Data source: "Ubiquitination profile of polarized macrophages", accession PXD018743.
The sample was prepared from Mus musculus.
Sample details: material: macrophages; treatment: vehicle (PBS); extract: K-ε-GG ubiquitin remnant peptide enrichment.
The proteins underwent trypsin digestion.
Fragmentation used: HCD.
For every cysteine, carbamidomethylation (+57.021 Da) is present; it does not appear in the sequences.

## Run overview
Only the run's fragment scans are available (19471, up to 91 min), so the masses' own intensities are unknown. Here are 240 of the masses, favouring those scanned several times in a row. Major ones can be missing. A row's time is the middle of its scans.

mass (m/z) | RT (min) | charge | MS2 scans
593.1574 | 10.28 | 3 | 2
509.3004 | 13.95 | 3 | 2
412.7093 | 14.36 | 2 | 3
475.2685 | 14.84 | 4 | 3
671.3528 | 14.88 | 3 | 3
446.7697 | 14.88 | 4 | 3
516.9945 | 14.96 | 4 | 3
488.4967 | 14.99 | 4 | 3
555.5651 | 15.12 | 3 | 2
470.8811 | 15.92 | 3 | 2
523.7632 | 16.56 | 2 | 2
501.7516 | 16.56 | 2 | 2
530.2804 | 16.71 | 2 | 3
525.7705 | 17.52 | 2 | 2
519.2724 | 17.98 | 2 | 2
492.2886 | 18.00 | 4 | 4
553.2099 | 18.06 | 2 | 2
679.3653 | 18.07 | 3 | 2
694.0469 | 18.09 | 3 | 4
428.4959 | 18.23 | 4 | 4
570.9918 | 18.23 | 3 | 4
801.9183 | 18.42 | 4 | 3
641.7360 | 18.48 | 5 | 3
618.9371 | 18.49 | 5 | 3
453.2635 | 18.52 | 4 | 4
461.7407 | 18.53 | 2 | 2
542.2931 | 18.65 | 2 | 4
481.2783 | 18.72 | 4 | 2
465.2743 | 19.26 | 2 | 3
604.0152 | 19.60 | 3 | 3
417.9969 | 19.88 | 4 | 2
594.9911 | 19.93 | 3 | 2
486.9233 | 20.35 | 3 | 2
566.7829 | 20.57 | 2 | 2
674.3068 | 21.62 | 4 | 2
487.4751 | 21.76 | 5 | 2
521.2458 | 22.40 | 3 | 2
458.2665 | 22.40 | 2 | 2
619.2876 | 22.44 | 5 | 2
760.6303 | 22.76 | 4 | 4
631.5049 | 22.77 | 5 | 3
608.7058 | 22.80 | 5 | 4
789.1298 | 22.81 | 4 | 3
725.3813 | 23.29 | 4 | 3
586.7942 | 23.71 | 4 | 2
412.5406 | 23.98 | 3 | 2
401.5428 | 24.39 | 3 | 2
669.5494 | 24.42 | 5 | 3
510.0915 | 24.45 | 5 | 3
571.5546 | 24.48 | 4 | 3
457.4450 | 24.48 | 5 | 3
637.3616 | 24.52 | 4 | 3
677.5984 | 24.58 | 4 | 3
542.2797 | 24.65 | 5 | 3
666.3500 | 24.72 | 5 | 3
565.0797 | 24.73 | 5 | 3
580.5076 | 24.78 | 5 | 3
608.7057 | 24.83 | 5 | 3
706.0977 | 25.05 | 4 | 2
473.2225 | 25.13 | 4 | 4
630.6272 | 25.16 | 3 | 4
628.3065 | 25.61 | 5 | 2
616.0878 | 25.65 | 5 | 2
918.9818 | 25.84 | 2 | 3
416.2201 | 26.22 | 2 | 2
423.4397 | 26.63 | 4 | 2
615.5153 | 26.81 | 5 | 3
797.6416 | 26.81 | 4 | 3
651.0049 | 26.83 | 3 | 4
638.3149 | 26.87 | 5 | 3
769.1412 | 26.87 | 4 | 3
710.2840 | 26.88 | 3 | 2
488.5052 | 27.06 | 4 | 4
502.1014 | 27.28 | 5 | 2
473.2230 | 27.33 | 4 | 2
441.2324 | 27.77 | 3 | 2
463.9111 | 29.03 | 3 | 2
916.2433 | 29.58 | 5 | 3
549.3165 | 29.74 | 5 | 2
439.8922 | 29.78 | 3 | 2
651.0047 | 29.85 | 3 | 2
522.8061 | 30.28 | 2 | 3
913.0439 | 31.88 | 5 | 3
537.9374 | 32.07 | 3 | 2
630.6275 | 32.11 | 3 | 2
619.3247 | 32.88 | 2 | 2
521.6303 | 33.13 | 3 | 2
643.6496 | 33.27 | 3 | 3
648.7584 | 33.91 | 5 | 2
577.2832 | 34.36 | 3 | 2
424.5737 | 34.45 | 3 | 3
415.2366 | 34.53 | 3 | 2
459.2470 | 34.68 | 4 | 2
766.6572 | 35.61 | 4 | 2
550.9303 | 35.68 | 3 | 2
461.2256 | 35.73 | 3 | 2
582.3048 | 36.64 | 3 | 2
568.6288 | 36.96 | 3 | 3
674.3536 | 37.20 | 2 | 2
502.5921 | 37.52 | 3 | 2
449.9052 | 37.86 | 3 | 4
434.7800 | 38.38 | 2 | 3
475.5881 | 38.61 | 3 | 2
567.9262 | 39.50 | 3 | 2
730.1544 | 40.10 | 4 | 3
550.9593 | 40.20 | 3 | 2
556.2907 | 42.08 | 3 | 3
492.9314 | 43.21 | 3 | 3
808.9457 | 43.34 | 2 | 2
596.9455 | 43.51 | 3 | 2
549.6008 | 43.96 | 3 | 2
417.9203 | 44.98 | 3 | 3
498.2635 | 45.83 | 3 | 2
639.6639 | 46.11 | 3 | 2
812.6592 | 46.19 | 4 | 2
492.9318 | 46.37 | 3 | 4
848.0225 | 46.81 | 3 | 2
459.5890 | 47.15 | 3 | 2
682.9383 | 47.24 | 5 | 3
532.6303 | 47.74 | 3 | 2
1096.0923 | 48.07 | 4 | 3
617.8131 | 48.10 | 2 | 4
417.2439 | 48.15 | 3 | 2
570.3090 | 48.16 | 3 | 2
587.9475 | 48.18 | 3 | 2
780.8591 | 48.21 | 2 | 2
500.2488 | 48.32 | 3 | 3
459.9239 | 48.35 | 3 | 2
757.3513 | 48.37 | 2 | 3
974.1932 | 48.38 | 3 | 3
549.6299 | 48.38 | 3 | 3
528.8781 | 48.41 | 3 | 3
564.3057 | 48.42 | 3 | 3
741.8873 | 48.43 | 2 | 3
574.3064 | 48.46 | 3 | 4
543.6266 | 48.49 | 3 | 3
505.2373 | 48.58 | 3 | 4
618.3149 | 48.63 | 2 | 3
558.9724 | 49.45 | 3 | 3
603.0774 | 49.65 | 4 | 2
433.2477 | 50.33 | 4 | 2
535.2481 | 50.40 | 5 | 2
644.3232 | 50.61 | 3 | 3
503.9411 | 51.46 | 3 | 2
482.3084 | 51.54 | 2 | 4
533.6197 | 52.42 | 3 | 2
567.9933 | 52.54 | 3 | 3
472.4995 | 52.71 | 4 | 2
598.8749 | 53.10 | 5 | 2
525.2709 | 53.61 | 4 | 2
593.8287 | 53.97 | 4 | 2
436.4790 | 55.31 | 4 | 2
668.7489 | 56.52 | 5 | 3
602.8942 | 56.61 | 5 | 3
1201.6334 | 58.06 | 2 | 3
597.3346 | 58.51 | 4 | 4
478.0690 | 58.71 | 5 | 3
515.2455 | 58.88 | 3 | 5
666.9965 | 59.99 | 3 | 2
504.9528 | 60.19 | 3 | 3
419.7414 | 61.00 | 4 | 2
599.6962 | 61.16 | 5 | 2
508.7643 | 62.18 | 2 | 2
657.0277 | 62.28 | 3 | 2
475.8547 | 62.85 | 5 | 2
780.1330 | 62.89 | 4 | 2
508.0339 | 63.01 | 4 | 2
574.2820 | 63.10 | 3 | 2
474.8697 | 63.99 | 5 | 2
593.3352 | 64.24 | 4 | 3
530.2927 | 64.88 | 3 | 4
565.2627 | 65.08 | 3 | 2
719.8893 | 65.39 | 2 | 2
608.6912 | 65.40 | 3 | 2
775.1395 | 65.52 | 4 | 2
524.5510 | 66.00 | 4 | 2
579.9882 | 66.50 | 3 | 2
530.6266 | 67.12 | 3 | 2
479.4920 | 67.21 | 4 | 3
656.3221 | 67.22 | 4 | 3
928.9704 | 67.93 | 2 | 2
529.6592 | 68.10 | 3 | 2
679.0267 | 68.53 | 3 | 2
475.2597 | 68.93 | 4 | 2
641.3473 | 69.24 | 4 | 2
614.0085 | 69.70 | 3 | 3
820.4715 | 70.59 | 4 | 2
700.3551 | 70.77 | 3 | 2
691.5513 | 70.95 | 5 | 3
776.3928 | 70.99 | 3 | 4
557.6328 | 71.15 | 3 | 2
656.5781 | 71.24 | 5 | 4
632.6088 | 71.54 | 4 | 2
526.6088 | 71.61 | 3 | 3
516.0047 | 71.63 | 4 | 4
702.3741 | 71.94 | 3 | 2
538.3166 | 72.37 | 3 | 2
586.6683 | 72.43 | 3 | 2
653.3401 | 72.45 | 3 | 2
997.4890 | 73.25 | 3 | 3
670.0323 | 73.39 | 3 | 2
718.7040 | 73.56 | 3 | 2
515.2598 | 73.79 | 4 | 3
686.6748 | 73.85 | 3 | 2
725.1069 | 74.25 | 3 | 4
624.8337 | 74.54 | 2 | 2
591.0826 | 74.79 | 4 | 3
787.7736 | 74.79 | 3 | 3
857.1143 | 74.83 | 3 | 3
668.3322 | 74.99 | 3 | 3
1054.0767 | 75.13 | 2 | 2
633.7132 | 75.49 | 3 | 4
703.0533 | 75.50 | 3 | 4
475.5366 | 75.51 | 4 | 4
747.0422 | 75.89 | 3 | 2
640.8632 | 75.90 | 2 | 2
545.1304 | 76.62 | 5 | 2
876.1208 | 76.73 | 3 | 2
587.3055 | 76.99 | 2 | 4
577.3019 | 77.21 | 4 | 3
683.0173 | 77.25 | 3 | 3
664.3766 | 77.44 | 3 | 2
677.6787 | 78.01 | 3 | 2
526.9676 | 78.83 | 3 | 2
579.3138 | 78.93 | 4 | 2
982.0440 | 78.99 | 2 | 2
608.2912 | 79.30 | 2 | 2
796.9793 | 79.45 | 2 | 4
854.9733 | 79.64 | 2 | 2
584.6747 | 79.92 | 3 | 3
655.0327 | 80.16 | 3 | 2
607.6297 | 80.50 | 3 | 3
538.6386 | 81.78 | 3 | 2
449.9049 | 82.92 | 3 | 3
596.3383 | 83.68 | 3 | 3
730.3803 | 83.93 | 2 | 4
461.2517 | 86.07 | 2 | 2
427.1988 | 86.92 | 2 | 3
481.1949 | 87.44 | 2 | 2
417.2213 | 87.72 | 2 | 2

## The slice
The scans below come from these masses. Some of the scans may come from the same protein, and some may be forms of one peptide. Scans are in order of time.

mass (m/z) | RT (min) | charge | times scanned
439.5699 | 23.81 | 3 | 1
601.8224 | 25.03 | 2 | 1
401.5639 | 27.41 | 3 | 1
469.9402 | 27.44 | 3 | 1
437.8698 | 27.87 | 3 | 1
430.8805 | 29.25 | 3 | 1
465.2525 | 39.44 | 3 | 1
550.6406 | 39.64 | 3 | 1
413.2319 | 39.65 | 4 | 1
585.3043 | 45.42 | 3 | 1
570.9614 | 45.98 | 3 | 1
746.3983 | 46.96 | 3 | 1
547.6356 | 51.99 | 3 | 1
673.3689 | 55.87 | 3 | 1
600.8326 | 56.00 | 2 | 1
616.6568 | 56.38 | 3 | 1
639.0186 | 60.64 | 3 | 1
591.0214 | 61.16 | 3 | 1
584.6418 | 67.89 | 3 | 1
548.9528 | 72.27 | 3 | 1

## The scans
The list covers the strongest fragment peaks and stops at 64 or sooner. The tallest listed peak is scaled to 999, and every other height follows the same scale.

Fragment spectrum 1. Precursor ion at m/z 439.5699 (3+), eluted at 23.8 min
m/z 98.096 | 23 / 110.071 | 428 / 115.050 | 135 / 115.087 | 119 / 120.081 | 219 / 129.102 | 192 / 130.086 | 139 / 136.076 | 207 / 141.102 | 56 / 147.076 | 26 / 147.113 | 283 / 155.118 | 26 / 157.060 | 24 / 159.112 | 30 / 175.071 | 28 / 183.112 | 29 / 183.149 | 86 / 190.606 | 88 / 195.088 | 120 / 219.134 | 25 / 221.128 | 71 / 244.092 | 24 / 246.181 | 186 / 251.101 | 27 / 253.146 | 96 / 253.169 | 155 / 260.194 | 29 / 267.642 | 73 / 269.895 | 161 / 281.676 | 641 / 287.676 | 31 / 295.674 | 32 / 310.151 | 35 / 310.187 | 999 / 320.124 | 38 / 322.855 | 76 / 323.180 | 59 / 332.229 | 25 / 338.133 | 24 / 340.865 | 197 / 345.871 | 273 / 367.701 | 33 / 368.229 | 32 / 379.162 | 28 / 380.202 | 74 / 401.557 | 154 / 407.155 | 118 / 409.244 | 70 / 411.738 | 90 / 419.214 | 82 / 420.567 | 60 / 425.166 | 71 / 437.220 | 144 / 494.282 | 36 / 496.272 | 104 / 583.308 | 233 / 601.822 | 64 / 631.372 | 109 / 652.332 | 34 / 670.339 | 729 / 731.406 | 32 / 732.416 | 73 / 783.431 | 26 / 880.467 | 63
Ions assigned: y1 +K = 147.113; y2 +V = 246.181; y3 +Y = 409.244; y4 +S = 496.272; y5 +S = 583.308; y6 +S = 670.339; y7 +I = 783.431; y8 +P = 880.467; b2 +HG = 195.088; b3 +K[GG] = 437.220; b4++ +P = 267.642; b6++ +IS = 367.701; y1-H2O = 129.102; y1-NH3 = 130.086; y6-H2O = 652.332; b3-H2O = 419.214; int. SSY-H2O = 320.124; int. SSY = 338.133; int. SSSY = 425.166; H immonium = 110.071; Y immonium = 136.076
Likeliest peptide: HGK[GG]PISSSYVK
Chance of being right: 0.99
Other candidates: none close
From: ATP-dependent 6-phosphofructokinase, liver type (Pfkl, P12382)

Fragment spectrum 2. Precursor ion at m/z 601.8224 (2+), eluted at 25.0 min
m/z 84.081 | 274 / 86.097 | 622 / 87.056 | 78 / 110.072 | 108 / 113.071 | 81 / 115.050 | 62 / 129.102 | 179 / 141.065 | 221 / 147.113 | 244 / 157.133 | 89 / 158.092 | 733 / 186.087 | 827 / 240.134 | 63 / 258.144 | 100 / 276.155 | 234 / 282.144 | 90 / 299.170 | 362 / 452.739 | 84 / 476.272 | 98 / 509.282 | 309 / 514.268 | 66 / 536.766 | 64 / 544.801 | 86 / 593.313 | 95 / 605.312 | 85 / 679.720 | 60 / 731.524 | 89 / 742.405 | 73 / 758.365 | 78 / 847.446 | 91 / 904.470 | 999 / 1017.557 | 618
Ions assigned: y1 +K = 147.113; y2 +E = 276.155; y4 +TV = 476.272; y5 +E = 605.312; y6 +K[GG] = 847.446; y7 +G = 904.470; y7++ = 452.739; y8 +L = 1017.557; y8++ = 509.282; y9++ +A = 544.801; b2 +NA = 186.087; b3 +L = 299.170; y1-H2O = 129.102; y2-H2O = 258.144; b3-NH3 = 282.144; a1 = 87.056; a2 = 158.092; prec-NH3++ = 593.313; K-NH3 immonium = 84.081; L/I immonium = 86.097
Likeliest peptide: NALGK[GG]ETVEK
Chance of being right: 0.99
Other candidates: none close
From: Toll-like receptor 13 (Tlr13, Q6R5N8)

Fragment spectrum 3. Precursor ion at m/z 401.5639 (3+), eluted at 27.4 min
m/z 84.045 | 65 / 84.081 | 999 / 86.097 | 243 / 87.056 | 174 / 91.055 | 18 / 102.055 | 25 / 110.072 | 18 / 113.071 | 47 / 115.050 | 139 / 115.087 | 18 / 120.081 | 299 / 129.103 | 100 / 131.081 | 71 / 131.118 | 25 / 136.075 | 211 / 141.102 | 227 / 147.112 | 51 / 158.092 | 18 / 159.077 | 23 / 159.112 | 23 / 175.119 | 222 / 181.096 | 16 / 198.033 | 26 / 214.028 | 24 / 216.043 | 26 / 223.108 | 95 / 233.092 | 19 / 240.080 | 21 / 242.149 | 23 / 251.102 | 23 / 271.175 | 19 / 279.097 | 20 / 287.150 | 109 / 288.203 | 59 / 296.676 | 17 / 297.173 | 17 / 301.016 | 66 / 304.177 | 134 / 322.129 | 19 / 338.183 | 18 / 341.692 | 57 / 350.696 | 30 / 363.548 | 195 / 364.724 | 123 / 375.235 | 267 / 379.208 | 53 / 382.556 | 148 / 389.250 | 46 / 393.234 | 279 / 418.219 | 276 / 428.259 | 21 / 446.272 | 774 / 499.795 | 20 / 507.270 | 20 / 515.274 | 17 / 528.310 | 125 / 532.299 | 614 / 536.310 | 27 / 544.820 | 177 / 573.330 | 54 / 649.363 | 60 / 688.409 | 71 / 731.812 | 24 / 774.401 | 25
Ions assigned: y1 +R = 175.119; y2 +L = 288.203; y3 +S = 375.235; y4 +A = 446.272; y5 +K[GG] = 688.409; y6++ +P = 393.234; y8++ +RN = 528.310; b2 +FR = 304.177; b3 +N = 418.219; b4 +P = 515.274; b5++ +K[GG] = 379.208; y1-NH3 = 158.092; y2-NH3 = 271.175; y4-H2O = 428.259; b2-NH3 = 287.150; int. AS-CO = 131.081; int. AS = 159.077; L/I immonium = 86.097; N immonium = 87.056; F immonium = 120.081
Likeliest peptide: FRNPK[GG]ASLR
Chance of being right: 0.99
Other candidates: none close
From: Caspase recruitment domain-containing protein 19 (Card19, Q9D1I2)

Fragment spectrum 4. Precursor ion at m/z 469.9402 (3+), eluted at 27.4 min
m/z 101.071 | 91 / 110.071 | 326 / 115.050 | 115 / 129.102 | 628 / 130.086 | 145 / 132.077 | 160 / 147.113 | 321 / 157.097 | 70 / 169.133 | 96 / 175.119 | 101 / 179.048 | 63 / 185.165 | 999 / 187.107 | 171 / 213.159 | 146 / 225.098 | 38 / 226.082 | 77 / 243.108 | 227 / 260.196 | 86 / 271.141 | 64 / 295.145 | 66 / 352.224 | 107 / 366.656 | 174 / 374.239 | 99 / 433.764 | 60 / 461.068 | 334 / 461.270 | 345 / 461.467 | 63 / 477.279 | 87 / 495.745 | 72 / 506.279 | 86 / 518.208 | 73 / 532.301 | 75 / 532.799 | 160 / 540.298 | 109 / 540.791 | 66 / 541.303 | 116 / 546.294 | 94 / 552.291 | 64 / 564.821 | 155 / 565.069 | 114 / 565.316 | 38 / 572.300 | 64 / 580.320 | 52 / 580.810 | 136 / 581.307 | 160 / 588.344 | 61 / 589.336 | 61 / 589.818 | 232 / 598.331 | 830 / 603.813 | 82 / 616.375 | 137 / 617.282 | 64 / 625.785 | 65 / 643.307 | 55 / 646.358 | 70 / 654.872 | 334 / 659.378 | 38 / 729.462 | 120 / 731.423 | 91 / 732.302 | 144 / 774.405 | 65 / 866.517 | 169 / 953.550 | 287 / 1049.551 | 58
Ions assigned: y1 +K = 147.113; y2 +L = 260.196; y3 +N = 374.239; y4 +K[GG] = 616.375; y5 +L = 729.462; y6 +H = 866.517; y6++ = 433.764; y7 +S = 953.550; y7++ = 477.279; y8++ +Q = 541.303; y9++ +N = 598.331; y10++ +I = 654.872; b2 +VI = 213.159; y1-H2O = 129.102; y1-NH3 = 130.086; y8-H2O++ = 532.301; y8-NH3++ = 532.799; y9-NH3++ = 589.818; y10-NH3++ = 646.358; a2 = 185.165; int. SH = 225.098; int. NQ = 243.108; int. SHLK[GG] = 580.320; Q immonium = 101.071; H immonium = 110.071
Likeliest peptide: VINQSHLK[GG]NLK
Chance of being right: 0.99
Other candidates: none close
From: Toll-like receptor 13 (Tlr13, Q6R5N8)

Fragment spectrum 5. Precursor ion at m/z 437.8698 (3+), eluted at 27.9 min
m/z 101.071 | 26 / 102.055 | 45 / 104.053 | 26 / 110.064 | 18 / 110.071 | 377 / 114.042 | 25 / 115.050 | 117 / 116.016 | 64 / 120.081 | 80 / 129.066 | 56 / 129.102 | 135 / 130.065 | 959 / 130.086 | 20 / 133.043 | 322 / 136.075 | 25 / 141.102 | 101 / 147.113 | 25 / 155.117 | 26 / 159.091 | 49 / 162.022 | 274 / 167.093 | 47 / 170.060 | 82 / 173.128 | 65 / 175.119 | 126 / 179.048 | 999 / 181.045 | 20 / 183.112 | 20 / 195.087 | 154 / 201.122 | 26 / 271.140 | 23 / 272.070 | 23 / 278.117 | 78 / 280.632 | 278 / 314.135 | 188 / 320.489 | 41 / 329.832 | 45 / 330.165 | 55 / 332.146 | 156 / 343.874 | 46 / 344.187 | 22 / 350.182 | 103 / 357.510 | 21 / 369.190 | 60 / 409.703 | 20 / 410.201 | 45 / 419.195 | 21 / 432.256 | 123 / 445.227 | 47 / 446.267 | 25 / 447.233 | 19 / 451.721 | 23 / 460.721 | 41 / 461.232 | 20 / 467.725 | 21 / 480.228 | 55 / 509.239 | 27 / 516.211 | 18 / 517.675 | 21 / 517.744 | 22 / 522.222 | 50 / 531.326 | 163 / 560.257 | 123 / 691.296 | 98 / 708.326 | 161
Ions assigned: y1 +C = 179.048; y2 +V = 278.117; b2 +HG = 195.087; b3 +H = 332.146; b4 +L = 445.227; b5 +D = 560.257; b5++ = 280.632; b6 +M = 691.296; b8++ +K[GG]T = 517.744; b3-H2O = 314.135; a2 = 167.093; M immonium = 104.053; H immonium = 110.071; C(cam) immonium = 133.043
Likeliest peptide: HGHLDMK[GG]TVC
Chance of being right: 0.99
Other candidates: none close
From: Toll-like receptor 13 (Tlr13, Q6R5N8)

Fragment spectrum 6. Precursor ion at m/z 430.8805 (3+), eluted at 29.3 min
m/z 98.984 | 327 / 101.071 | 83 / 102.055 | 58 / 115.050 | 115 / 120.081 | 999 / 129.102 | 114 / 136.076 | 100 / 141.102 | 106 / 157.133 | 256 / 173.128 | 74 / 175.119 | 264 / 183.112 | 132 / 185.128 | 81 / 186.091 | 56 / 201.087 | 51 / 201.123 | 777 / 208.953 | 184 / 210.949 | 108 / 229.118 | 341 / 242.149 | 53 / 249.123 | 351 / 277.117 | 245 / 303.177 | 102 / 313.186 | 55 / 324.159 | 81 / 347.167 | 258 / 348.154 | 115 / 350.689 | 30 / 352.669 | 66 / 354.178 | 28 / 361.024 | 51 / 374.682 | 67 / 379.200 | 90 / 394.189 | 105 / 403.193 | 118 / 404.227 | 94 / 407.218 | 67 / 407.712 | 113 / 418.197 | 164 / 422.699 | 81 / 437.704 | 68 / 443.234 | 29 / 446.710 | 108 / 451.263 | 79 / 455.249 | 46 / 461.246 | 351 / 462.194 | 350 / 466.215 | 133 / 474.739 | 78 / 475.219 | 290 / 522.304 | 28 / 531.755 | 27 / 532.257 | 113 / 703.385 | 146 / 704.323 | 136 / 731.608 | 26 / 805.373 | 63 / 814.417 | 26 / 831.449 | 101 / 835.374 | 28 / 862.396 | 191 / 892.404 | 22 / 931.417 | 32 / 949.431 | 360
Ions assigned: y1 +R = 175.119; y3 +GD = 347.167; y4 +D = 462.194; y5 +K[GG] = 704.323; y5++ = 352.669; y6 +T = 805.373; y6++ = 403.193; y7 +G = 862.396; y8 +S = 949.431; y8++ = 475.219; y9++ +I = 531.755; b2 +LD = 229.118; y6-H2O++ = 394.189; y7-H2O++ = 422.699; y8-H2O = 931.417; y8-H2O++ = 466.215; a2 = 201.123
Likeliest peptide: LDISGTK[GG]DGDR
Chance of being right: 0.99
Other candidates: none close
From: Toll-like receptor 13 (Tlr13, Q6R5N8)

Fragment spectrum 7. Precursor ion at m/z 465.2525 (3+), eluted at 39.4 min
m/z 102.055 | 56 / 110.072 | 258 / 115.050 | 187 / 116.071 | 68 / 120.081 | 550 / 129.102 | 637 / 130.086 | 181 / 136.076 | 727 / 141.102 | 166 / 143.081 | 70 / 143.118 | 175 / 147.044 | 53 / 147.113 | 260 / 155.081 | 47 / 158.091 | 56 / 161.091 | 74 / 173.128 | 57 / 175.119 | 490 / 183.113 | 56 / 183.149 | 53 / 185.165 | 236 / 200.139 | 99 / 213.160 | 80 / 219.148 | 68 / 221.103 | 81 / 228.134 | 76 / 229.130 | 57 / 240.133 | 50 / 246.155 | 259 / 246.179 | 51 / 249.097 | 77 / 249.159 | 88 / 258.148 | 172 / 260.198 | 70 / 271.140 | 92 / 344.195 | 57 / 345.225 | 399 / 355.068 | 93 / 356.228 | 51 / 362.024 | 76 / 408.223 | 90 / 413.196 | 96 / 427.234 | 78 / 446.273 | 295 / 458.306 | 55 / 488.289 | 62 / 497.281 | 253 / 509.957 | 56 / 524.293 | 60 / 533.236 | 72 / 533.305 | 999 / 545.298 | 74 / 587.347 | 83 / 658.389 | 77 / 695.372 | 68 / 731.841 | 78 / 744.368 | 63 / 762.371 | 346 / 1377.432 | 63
Ions assigned: y1 +R = 175.119; y2 +A = 246.155; y3 +V = 345.225; y4 +T = 446.273; y5 +S = 533.305; b2 +TK[GG] = 344.195; y1-NH3 = 158.091; y2-NH3 = 229.130; y5-H2O++ = 258.148; b6-H2O = 744.368; F immonium = 120.081
Likeliest peptide: TK[GG]FVDGVSTVAR
Chance of being right: 0.99
Other candidates: none close
From: Structural maintenance of chromosomes protein 2 (Smc2, Q8CG48)

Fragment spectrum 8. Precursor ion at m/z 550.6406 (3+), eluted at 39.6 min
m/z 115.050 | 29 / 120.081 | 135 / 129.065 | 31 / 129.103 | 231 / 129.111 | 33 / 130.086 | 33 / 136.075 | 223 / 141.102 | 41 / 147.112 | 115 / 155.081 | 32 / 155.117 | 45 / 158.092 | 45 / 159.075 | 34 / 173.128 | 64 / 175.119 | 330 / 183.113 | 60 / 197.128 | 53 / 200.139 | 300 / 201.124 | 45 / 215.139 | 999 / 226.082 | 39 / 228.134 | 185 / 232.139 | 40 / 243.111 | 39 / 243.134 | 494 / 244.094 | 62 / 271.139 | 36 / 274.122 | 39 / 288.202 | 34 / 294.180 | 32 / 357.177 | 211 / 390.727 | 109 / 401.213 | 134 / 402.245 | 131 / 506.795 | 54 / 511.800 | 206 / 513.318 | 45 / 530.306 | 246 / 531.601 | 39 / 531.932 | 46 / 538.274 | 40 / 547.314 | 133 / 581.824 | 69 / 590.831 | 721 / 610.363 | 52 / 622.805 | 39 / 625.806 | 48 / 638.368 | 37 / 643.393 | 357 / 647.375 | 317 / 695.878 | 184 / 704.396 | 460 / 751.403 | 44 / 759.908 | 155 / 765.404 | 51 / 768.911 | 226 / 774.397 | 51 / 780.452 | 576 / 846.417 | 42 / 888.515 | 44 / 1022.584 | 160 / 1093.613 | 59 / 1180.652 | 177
Ions assigned: y1 +R = 175.119; y2 +L = 288.202; y3 +N = 402.245; y4 +Q = 530.306; y5 +L = 643.393; y6 +H = 780.452; y6++ = 390.727; y7 +K[GG] = 1022.584; y7++ = 511.800; y8 +A = 1093.613; y8++ = 547.314; y9 +S = 1180.652; y9++ = 590.831; y10++ +L = 647.375; y11++ +N = 704.396; y12++ +E = 768.911; b2 +LE = 243.134; b3 +N = 357.177; y1-NH3 = 158.092; y9-H2O++ = 581.824; y10-H2O++ = 638.368; y11-NH3++ = 695.878; y12-H2O++ = 759.908; a2 = 215.139; int. SA = 159.075; int. LS-CO = 173.128; int. LS-H2O = 183.113; int. NL-CO = 200.139; int. LS = 201.124; int. EN-H2O = 226.082; int. NL = 228.134; int. EN = 244.094; int. SAK[GG] = 401.213; int. SAK[GG]H = 538.274
Likeliest peptide: LENLSAK[GG]HLQNLR
Chance of being right: 0.99
Other candidates: none close
From: Toll-like receptor 13 (Tlr13, Q6R5N8)

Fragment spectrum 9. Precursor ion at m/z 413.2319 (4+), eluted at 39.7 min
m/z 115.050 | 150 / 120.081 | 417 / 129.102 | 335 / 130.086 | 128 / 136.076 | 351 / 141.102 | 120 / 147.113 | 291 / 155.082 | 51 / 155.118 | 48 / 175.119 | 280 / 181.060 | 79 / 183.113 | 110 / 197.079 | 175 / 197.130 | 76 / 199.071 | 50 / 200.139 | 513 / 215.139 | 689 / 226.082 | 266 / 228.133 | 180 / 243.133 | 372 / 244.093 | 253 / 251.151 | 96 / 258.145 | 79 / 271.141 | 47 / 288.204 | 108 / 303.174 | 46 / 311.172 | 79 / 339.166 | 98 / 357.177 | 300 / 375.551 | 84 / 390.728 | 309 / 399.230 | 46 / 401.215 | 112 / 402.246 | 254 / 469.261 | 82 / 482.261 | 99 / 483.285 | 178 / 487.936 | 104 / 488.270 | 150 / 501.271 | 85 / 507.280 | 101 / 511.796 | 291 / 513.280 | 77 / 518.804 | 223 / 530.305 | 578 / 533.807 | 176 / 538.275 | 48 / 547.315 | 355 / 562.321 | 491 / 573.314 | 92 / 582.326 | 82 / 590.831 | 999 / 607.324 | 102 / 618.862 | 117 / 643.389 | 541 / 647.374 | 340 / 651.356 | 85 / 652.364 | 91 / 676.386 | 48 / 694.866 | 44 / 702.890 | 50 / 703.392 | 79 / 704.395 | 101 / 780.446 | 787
The same neutral mass as scan 8, at another charge and at about the same time. Shared peaks include that scan's y5, y6, y6++, y7++, y8++, y9++, y10++ and y11++.
Ions assigned: y1 +R = 175.119; y2 +L = 288.204; y3 +N = 402.246; y4 +Q = 530.305; y5 +L = 643.389; y6 +H = 780.446; y6++ = 390.728; y7++ +K[GG] = 511.796; y8++ +A = 547.315; y9++ +S = 590.831; y10++ +L = 647.374; y11++ +N = 704.395; b2 +LE = 243.133; b3 +N = 357.177; y4-NH3 = 513.280; b3-H2O = 339.166; a2 = 215.139; int. NL-CO = 200.139; int. EN-H2O = 226.082; int. NL = 228.133; int. EN = 244.093; int. HL = 251.151; int. SAK[GG] = 401.215; int. SAK[GG]H = 538.275
Likeliest peptide: LENLSAK[GG]HLQNLR
Chance of being right: 0.99
Other candidates: none close
From: Toll-like receptor 13 (Tlr13, Q6R5N8)

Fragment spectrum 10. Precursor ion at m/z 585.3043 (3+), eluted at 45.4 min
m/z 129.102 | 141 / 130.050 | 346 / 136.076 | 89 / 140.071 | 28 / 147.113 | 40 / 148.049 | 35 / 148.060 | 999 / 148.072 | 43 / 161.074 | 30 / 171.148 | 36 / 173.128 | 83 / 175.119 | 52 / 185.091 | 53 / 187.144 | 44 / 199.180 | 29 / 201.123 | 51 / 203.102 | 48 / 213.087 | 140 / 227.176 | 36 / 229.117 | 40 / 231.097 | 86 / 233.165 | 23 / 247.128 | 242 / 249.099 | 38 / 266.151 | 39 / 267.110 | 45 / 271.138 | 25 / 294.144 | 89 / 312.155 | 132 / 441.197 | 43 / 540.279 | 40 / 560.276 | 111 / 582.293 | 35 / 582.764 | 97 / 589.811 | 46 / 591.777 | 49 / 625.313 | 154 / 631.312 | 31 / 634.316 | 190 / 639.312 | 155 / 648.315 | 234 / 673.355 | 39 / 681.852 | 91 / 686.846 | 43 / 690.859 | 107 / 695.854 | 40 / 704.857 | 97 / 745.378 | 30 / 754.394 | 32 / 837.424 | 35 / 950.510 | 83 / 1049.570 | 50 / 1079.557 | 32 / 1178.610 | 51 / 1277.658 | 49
Ions assigned: y1 +E = 148.060; y2 +V = 247.128; b2 +ET = 231.097; b9++ = 591.777; b10++ +L = 648.315; b11++ +I = 704.857; b12++ +V = 754.394; y1-H2O = 130.050; y2-H2O = 229.117; b2-H2O = 213.087; b3-H2O = 312.155; b4-H2O = 441.197; b9-H2O++ = 582.764; b10-H2O++ = 639.312; b11-H2O++ = 695.854; b12-H2O++ = 745.378; a2 = 203.102; int. TV-CO = 173.128; int. LI-CO = 199.180; int. TV = 201.123; int. LI = 227.176
Likeliest peptide: ETVEK[GG]ENTHLIVVE
Chance of being right: 0.90
Other candidates: none close
From: Toll-like receptor 13 (Tlr13, Q6R5N8)

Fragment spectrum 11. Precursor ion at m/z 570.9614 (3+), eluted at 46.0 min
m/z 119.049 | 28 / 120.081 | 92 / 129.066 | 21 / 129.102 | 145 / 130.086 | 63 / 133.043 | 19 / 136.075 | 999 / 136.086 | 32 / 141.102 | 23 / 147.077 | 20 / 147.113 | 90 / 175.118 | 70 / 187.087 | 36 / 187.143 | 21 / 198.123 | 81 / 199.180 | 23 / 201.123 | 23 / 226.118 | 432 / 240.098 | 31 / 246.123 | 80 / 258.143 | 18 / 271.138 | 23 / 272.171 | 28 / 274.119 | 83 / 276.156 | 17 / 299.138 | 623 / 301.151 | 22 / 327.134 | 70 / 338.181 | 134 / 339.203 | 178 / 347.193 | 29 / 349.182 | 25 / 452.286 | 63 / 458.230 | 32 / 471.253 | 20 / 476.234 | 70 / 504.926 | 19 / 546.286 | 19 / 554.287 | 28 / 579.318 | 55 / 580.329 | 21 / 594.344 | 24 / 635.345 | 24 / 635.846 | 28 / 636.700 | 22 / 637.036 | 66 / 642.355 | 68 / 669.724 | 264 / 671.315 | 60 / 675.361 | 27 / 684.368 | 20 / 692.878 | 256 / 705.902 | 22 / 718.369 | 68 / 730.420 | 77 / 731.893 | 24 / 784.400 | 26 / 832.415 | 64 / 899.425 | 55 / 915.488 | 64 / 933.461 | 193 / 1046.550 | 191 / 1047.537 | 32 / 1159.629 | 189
Ions assigned: y1 +K = 147.113; y2 +E = 276.156; y3 +A = 347.193; y4 +E = 476.234; y5 +K[GG] = 718.369; y6 +N = 832.415; y7 +T = 933.461; y8 +L = 1046.550; y9 +I = 1159.629; y11++ +PQ = 692.878; b2 +YY = 327.134; y1-H2O = 129.102; y1-NH3 = 130.086; y2-H2O = 258.143; y4-H2O = 458.230; y10-H2O++ = 635.345; y11-NH3++ = 684.368; a2 = 299.138; int. PQ-CO = 198.123; int. PQ = 226.118; int. PQI = 339.203; int. PQIL = 452.286; Y immonium = 136.075; y10-H2O++ 13C = 635.846
Likeliest peptide: YYPQILTNK[GG]EAEK
Chance of being right: 0.99
Other candidates: none close
From: Caspase recruitment domain-containing protein 19 (Card19, Q9D1I2)

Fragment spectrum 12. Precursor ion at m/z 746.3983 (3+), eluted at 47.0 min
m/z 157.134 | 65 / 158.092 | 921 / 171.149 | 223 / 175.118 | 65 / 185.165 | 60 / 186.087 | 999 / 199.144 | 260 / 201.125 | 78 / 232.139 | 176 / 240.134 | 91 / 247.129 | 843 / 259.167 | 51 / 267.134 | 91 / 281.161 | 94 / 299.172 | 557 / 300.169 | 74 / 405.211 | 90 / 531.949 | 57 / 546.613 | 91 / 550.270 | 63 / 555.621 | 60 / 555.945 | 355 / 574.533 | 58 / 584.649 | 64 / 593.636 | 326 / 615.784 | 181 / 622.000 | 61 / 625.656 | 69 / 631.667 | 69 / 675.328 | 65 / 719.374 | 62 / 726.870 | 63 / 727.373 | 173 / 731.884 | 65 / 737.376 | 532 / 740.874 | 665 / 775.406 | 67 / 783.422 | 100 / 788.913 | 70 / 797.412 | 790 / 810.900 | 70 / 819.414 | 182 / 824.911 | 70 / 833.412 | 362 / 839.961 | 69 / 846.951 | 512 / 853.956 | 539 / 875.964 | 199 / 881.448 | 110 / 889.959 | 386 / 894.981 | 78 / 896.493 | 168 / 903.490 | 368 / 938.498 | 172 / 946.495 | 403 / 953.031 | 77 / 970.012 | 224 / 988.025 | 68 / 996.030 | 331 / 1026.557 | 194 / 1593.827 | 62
Against scan 10, this peptide measures about 483.28 Da heavier. Shared peaks include scan 10's y2. Shifted by that mass, divided by the ion's charge: that scan's b9++ to 833.412 (b14++ here), b10++ to 889.959 (b15++ here), b11++ to 946.495 (b16++ here), b12++ to 996.030 (b17++ here).
Ions assigned: y2 +VE = 247.129; y16++ = 970.012; y17++ +L = 1026.557; b2 +NA = 186.087; b3 +L = 299.172; b6 +GK[GG]E = 727.373; b14++ = 833.412; b15++ +L = 889.959; b16++ +I = 946.495; b17++ +V = 996.030; b3-H2O = 281.161; b15-NH3++ = 881.448; a2 = 158.092; int. VV-CO = 171.149; int. VV = 199.144; int. TV = 201.125; int. GK[GG] = 300.169
Likeliest peptide: NALGK[GG]ETVEKENTHLIVVE
Chance of being right: 0.90
Other candidates: none close
From: Toll-like receptor 13 (Tlr13, Q6R5N8)

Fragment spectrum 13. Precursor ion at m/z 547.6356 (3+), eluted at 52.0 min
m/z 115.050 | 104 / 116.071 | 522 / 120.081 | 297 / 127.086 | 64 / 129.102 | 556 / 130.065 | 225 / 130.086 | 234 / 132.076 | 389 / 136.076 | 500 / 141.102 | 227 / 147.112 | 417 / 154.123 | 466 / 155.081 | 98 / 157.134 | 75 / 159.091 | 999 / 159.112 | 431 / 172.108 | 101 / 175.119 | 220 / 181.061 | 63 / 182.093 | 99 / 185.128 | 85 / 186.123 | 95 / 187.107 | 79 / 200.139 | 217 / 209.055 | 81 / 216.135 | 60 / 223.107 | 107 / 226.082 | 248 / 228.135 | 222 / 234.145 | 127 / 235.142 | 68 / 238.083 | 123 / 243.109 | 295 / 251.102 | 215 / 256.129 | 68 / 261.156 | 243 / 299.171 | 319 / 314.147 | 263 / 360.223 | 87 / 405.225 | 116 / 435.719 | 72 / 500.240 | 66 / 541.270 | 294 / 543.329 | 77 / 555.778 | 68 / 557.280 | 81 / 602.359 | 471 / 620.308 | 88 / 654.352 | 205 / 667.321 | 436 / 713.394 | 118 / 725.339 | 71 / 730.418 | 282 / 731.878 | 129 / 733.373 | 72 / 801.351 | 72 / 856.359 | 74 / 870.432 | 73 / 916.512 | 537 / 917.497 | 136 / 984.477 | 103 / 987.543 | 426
Ions assigned: y1 +K = 147.112; y2 +N = 261.156; y3 +V = 360.223; y4 +K[GG] = 602.359; y5 +Q = 730.418; y6 +W = 916.512; y7 +A = 987.543; b2 +NQ = 243.109; b3 +A = 314.147; b5 +LN = 541.270; b6 +I = 654.352; y1-H2O = 129.102; y1-NH3 = 130.086; y5-NH3 = 713.394; b2-NH3 = 226.082; int. ALN = 299.171; int. WQK[GG] = 557.280; W immonium = 159.091
Likeliest peptide: NQALNIAWQK[GG]VNK
Chance of being right: 0.99
Other candidates: none close
From: Structural maintenance of chromosomes protein 2 (Smc2, Q8CG48)

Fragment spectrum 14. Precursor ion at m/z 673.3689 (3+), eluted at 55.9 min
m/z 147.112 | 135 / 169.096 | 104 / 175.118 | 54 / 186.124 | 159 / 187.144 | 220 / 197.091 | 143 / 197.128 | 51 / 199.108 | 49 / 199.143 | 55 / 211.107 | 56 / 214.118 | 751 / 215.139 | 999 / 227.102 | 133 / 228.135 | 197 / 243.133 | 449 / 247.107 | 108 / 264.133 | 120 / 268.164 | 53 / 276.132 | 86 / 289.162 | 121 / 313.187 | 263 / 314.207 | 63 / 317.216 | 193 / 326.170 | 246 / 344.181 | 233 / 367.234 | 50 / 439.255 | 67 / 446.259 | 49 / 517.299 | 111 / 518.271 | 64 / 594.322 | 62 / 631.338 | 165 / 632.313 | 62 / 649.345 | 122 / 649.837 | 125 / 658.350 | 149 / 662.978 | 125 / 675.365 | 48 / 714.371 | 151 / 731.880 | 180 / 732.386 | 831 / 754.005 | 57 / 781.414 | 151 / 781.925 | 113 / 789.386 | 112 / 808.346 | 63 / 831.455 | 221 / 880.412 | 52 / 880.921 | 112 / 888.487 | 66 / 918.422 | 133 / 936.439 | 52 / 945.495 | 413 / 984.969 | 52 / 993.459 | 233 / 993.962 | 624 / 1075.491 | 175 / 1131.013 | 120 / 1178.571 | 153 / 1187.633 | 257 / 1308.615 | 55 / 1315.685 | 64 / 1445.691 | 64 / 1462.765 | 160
Ions assigned: y1 +K = 147.112; y3 +GI = 317.216; y4 +E = 446.259; y5 +A = 517.299; y6 +N = 631.338; y7 +T = 732.386; y9 +NV = 945.495; y11 +QK[GG] = 1315.685; y11++ = 658.350; y12 +F = 1462.765; y12++ = 731.880; y13++ +V = 781.414; y15++ +TL = 888.487; b2 +LE = 243.133; b3 +T = 344.181; b7 = 831.455; b9 +K[GG]N = 1187.633; b9++ = 594.322; y7-H2O = 714.371; y11-H2O++ = 649.345; y11-NH3++ = 649.837; b3-H2O = 326.170; b4-H2O = 439.255; a2 = 215.139; int. NV-CO = 186.124; int. NV = 214.118; int. FQ = 276.132; int. TLV = 314.207; int. FQK[GG] = 518.271; int. FQK[GG]N = 632.313
Likeliest peptide: LETLVFQK[GG]NVTNAEGIK
Chance of being right: 0.99
Other candidates: none close
From: Toll-like receptor 13 (Tlr13, Q6R5N8)

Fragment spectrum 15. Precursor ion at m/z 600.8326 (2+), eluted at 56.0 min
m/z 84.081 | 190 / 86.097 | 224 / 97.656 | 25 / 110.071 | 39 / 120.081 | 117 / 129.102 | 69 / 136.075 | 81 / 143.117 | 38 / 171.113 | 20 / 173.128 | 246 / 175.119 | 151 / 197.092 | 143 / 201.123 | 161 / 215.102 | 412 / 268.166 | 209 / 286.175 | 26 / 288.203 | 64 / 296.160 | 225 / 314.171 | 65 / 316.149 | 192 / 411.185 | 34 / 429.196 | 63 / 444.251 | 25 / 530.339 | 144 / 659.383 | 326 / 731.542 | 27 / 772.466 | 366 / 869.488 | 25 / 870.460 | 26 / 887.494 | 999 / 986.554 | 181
Ions assigned: y1 +R = 175.119; y2 +L = 288.203; y3 +K[GG] = 530.339; y4 +E = 659.383; y5 +L = 772.466; y6 +D = 887.494; y6++ = 444.251; y7 +V = 986.554; b2 +[Acetyl]-AT = 215.102; b3 +V = 314.171; b4 +D = 429.196; y6-H2O = 869.488; y6-NH3 = 870.460; b2-H2O = 197.092; b3-H2O = 296.160; b4-H2O = 411.185; a3 = 286.175; int. TV-CO = 173.128; int. TV = 201.123; int. TVD = 316.149; L/I immonium = 86.097
Likeliest peptide: [Acetyl]-ATVDLEK[GG]LR
Chance of being right: 0.99
Other candidates: none close
From: ATP-dependent 6-phosphofructokinase, liver type (Pfkl, P12382)

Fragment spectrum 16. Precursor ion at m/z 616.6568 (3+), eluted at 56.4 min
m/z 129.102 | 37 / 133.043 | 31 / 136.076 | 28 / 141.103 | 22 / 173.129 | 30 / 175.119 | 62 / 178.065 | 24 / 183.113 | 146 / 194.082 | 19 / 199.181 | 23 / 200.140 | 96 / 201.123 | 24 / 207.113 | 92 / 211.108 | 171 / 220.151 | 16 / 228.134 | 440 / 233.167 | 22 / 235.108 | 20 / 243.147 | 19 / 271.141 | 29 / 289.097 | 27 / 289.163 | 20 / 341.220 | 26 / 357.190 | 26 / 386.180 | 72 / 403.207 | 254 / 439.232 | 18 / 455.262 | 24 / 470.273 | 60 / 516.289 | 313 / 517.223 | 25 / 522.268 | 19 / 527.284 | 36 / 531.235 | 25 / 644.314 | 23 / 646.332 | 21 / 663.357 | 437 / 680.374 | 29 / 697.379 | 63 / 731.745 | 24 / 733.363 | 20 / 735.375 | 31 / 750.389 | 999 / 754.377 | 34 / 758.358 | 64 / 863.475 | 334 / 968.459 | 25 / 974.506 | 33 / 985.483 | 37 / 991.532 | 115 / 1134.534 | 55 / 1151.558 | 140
Ions assigned: y1 +R = 175.119; y2 +N = 289.163; y3 +N = 403.207; y4 +I = 516.289; y5 +F = 663.357; y6 +S = 750.389; y7 +L = 863.475; y8 +Q = 991.532; y9 +C = 1151.558; y11++ +NK[GG] = 754.377; b2 +LN = 228.134; b3 +L = 341.220; b4 +N = 455.262; b7 +K[GG]CQ = 985.483; y3-NH3 = 386.180; y5-NH3 = 646.332; y6-NH3 = 733.363; y8-NH3 = 974.506; y9-NH3 = 1134.534; b2-NH3 = 211.108; b5-NH3 = 680.374; b7-NH3 = 968.459; a2 = 200.140; int. LS-CO = 173.129; int. LS-H2O = 183.113; int. LS = 201.123; int. SF-CO = 207.113; int. SF = 235.108; int. CQ = 289.097; int. NK[GG] = 357.190; int. LNK[GG] = 470.273; int. NK[GG]C = 517.223; int. K[GG]CQ = 531.235; C(cam) immonium = 133.043
Likeliest peptide: LNLNK[GG]CQLSFINNR
Chance of being right: 0.99
Other candidates: none close
From: Toll-like receptor 13 (Tlr13, Q6R5N8)

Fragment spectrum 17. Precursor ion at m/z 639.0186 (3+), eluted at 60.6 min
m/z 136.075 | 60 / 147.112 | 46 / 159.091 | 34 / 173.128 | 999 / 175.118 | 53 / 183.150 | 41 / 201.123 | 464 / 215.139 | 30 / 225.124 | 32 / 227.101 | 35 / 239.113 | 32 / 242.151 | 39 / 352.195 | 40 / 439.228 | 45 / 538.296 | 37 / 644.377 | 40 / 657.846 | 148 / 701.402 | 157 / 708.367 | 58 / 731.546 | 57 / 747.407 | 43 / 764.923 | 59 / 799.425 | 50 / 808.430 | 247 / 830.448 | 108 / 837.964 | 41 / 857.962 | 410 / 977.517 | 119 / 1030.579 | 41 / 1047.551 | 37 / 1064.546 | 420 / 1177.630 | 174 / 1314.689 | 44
Ions assigned: y1 +R = 175.118; y4 +NK[GG]L = 644.377; y5 +G = 701.402; y6 +E = 830.448; y7 +F = 977.517; y8 +S = 1064.546; y9 +L = 1177.630; y10 +H = 1314.689; y10++ = 657.846; y11++ +T = 708.367; y12++ +L = 764.923; y13++ +S = 808.430; y14++ +V = 857.962; b2 +SL = 201.123; y13-H2O++ = 799.425; a2 = 173.128; int. LT = 215.139; int. TH = 239.113; int. LTH = 352.195; int. SLTH = 439.228
Likeliest peptide: SLVSLTHLSFEGNK[GG]LR
Chance of being right: 0.99
Other candidates: none close
From: Toll-like receptor 13 (Tlr13, Q6R5N8)

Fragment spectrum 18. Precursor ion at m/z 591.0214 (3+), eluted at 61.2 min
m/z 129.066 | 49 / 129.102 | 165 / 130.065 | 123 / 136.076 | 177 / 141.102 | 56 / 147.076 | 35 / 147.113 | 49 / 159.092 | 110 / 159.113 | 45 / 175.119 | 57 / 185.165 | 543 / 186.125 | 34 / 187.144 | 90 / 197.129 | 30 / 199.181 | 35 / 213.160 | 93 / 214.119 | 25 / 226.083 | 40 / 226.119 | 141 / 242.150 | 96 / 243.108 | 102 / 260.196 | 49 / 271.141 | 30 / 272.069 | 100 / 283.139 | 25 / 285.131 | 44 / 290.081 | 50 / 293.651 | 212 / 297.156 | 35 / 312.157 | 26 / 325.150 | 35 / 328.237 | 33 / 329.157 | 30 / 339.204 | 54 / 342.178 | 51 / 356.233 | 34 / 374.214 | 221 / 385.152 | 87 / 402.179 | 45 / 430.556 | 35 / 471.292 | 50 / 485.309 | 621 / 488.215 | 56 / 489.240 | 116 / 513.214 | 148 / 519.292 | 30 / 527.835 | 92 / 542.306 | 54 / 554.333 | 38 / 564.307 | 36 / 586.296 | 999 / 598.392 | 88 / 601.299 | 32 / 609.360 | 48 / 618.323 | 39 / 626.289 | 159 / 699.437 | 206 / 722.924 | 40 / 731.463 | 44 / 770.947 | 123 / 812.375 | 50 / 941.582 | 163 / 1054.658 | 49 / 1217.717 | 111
Ions assigned: y1 +K = 147.113; y2 +L = 260.196; y4 +PQ = 485.309; y5 +L = 598.392; y6 +T = 699.437; y7 +K[GG] = 941.582; y7++ = 471.292; y8 +L = 1054.658; y8++ = 527.835; y9 +Y = 1217.717; y9++ = 609.360; b2 +VI = 213.160; b5 +QNV = 554.333; y1-H2O = 129.102; y12-H2O++ = 770.947; a2 = 185.165; int. LPQ = 339.204; int. QNV = 342.178; int. YLK[GG] = 519.292; Y immonium = 136.076
Likeliest peptide: VIQNVYLK[GG]TLPQLK
Chance of being right: 0.99
Other candidates: none close
From: Toll-like receptor 13 (Tlr13, Q6R5N8)

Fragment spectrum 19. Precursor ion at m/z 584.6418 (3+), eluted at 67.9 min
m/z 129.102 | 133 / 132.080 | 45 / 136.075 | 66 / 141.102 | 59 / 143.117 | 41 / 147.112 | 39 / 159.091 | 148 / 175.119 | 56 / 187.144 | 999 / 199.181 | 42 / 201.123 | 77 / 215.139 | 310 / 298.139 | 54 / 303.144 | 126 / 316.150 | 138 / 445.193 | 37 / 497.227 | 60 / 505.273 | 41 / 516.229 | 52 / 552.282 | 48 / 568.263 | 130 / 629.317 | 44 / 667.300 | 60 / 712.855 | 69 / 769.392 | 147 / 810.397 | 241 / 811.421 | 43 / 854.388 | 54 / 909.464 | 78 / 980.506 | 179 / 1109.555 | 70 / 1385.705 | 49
Ions assigned: y2 +HF = 303.144; y4 +GH = 497.227; y5 +A = 568.263; y6 +K[GG] = 810.397; y7 +V = 909.464; y8 +A = 980.506; y9 +E = 1109.555; y12++ +SDI = 712.855; y13++ +I = 769.392; b2 +TL = 215.139; a2 = 187.144; int. IS = 201.123; int. ISD-H2O = 298.139; int. ISD = 316.150; int. SDIE = 445.193
Likeliest peptide: TLISDIEAVK[GG]AGHHF
Chance of being right: 0.99
Other candidates: none close
From: Tetraspanin-14 (Tspan14, Q8QZY6)

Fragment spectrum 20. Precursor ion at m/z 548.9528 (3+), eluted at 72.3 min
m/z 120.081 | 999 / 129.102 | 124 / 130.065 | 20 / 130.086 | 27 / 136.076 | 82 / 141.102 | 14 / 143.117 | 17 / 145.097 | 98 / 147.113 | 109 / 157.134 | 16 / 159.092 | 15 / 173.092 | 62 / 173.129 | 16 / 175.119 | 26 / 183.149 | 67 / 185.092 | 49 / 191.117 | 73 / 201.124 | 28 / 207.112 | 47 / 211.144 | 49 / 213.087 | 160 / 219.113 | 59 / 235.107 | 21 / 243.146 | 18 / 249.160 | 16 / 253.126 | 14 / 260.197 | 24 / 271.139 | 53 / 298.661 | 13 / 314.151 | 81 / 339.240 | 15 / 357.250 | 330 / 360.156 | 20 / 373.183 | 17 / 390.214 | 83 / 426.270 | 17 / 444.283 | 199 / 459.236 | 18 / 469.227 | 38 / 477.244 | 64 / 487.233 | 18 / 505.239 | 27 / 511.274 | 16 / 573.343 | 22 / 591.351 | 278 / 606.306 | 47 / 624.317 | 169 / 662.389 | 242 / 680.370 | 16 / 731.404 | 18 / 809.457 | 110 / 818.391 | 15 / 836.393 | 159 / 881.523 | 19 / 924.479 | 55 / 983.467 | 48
Ions assigned: y1 +K = 147.113; y2 +L = 260.197; y3 +P = 357.250; y4 +S = 444.283; y5 +F = 591.351; y6 +A = 662.389; y7 +F = 809.457; y8 +D = 924.479; y9++ +P = 511.274; b2 +FK[GG] = 390.214; b3 +S = 477.244; b4 +F = 624.317; b6 +PD = 836.393; b7 +F = 983.467; y1-H2O = 129.102; y1-NH3 = 130.086; y3-H2O = 339.240; y4-H2O = 426.270; y5-H2O = 573.343; b2-NH3 = 373.183; b3-H2O = 459.236; b4-H2O = 606.306; b6-H2O = 818.391; int. PL-CO = 183.149; int. SP = 185.092; int. FA-CO = 191.117; int. SF-CO = 207.112; int. PL = 211.144; int. PD = 213.087; int. FA = 219.113; int. SF = 235.107; int. FPD = 360.156; F immonium = 120.081
Likeliest peptide: FK[GG]SFPDFAFSPLK
Chance of being right: 0.99
Other candidates: none close
From: Toll-like receptor 13 (Tlr13, Q6R5N8)

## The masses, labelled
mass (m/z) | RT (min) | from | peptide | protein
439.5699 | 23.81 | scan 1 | HGK[GG]PISSSYVK | Pfkl
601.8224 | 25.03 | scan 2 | NALGK[GG]ETVEK | Tlr13
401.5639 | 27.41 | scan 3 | FRNPK[GG]ASLR | Card19
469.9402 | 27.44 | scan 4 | VINQSHLK[GG]NLK | Tlr13
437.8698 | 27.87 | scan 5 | HGHLDMK[GG]TVC | Tlr13
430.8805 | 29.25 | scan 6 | LDISGTK[GG]DGDR | Tlr13
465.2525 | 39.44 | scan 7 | TK[GG]FVDGVSTVAR | Smc2
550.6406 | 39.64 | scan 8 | LENLSAK[GG]HLQNLR | Tlr13
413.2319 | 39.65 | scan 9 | LENLSAK[GG]HLQNLR | Tlr13
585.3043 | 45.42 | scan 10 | ETVEK[GG]ENTHLIVVE | Tlr13
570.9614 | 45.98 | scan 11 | YYPQILTNK[GG]EAEK | Card19
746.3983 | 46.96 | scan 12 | NALGK[GG]ETVEKENTHLIVVE | Tlr13
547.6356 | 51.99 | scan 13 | NQALNIAWQK[GG]VNK | Smc2
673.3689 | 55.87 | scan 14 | LETLVFQK[GG]NVTNAEGIK | Tlr13
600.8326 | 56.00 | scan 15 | [Acetyl]-ATVDLEK[GG]LR | Pfkl
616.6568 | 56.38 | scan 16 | LNLNK[GG]CQLSFINNR | Tlr13
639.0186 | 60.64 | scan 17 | SLVSLTHLSFEGNK[GG]LR | Tlr13
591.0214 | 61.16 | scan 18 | VIQNVYLK[GG]TLPQLK | Tlr13
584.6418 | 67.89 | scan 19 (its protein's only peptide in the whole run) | TLISDIEAVK[GG]AGHHF | Tspan14 (rests on one peptide)
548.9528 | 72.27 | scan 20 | FK[GG]SFPDFAFSPLK | Tlr13

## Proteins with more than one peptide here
- Scans 1 and 15: 2 peptides of ATP-dependent 6-phosphofructokinase, liver type (Pfkl, P12382). These scans cover residues 2-10 and 270-280 of its 780 residues.
- Scans 2, 4, 5, 6, 8, 9, 10, 12, 14, 16, 17, 18 and 20: 12 peptides of Toll-like receptor 13 (Tlr13, Q6R5N8). These scans cover residues 245-260, 284-297, 308-320, 331-340, 349-365, 401-414, 432-444, 648-658, 709-719 and 973-991 of its 991 residues.
- Scans 3 and 11: 2 peptides of Caspase recruitment domain-containing protein 19 (Card19, Q9D1I2). These scans cover residues 38-59 of its 183 residues.
- Scans 7 and 13: 2 peptides of Structural maintenance of chromosomes protein 2 (Smc2, Q8CG48). These scans cover residues 1027-1039 and 1159-1170 of its 1191 residues.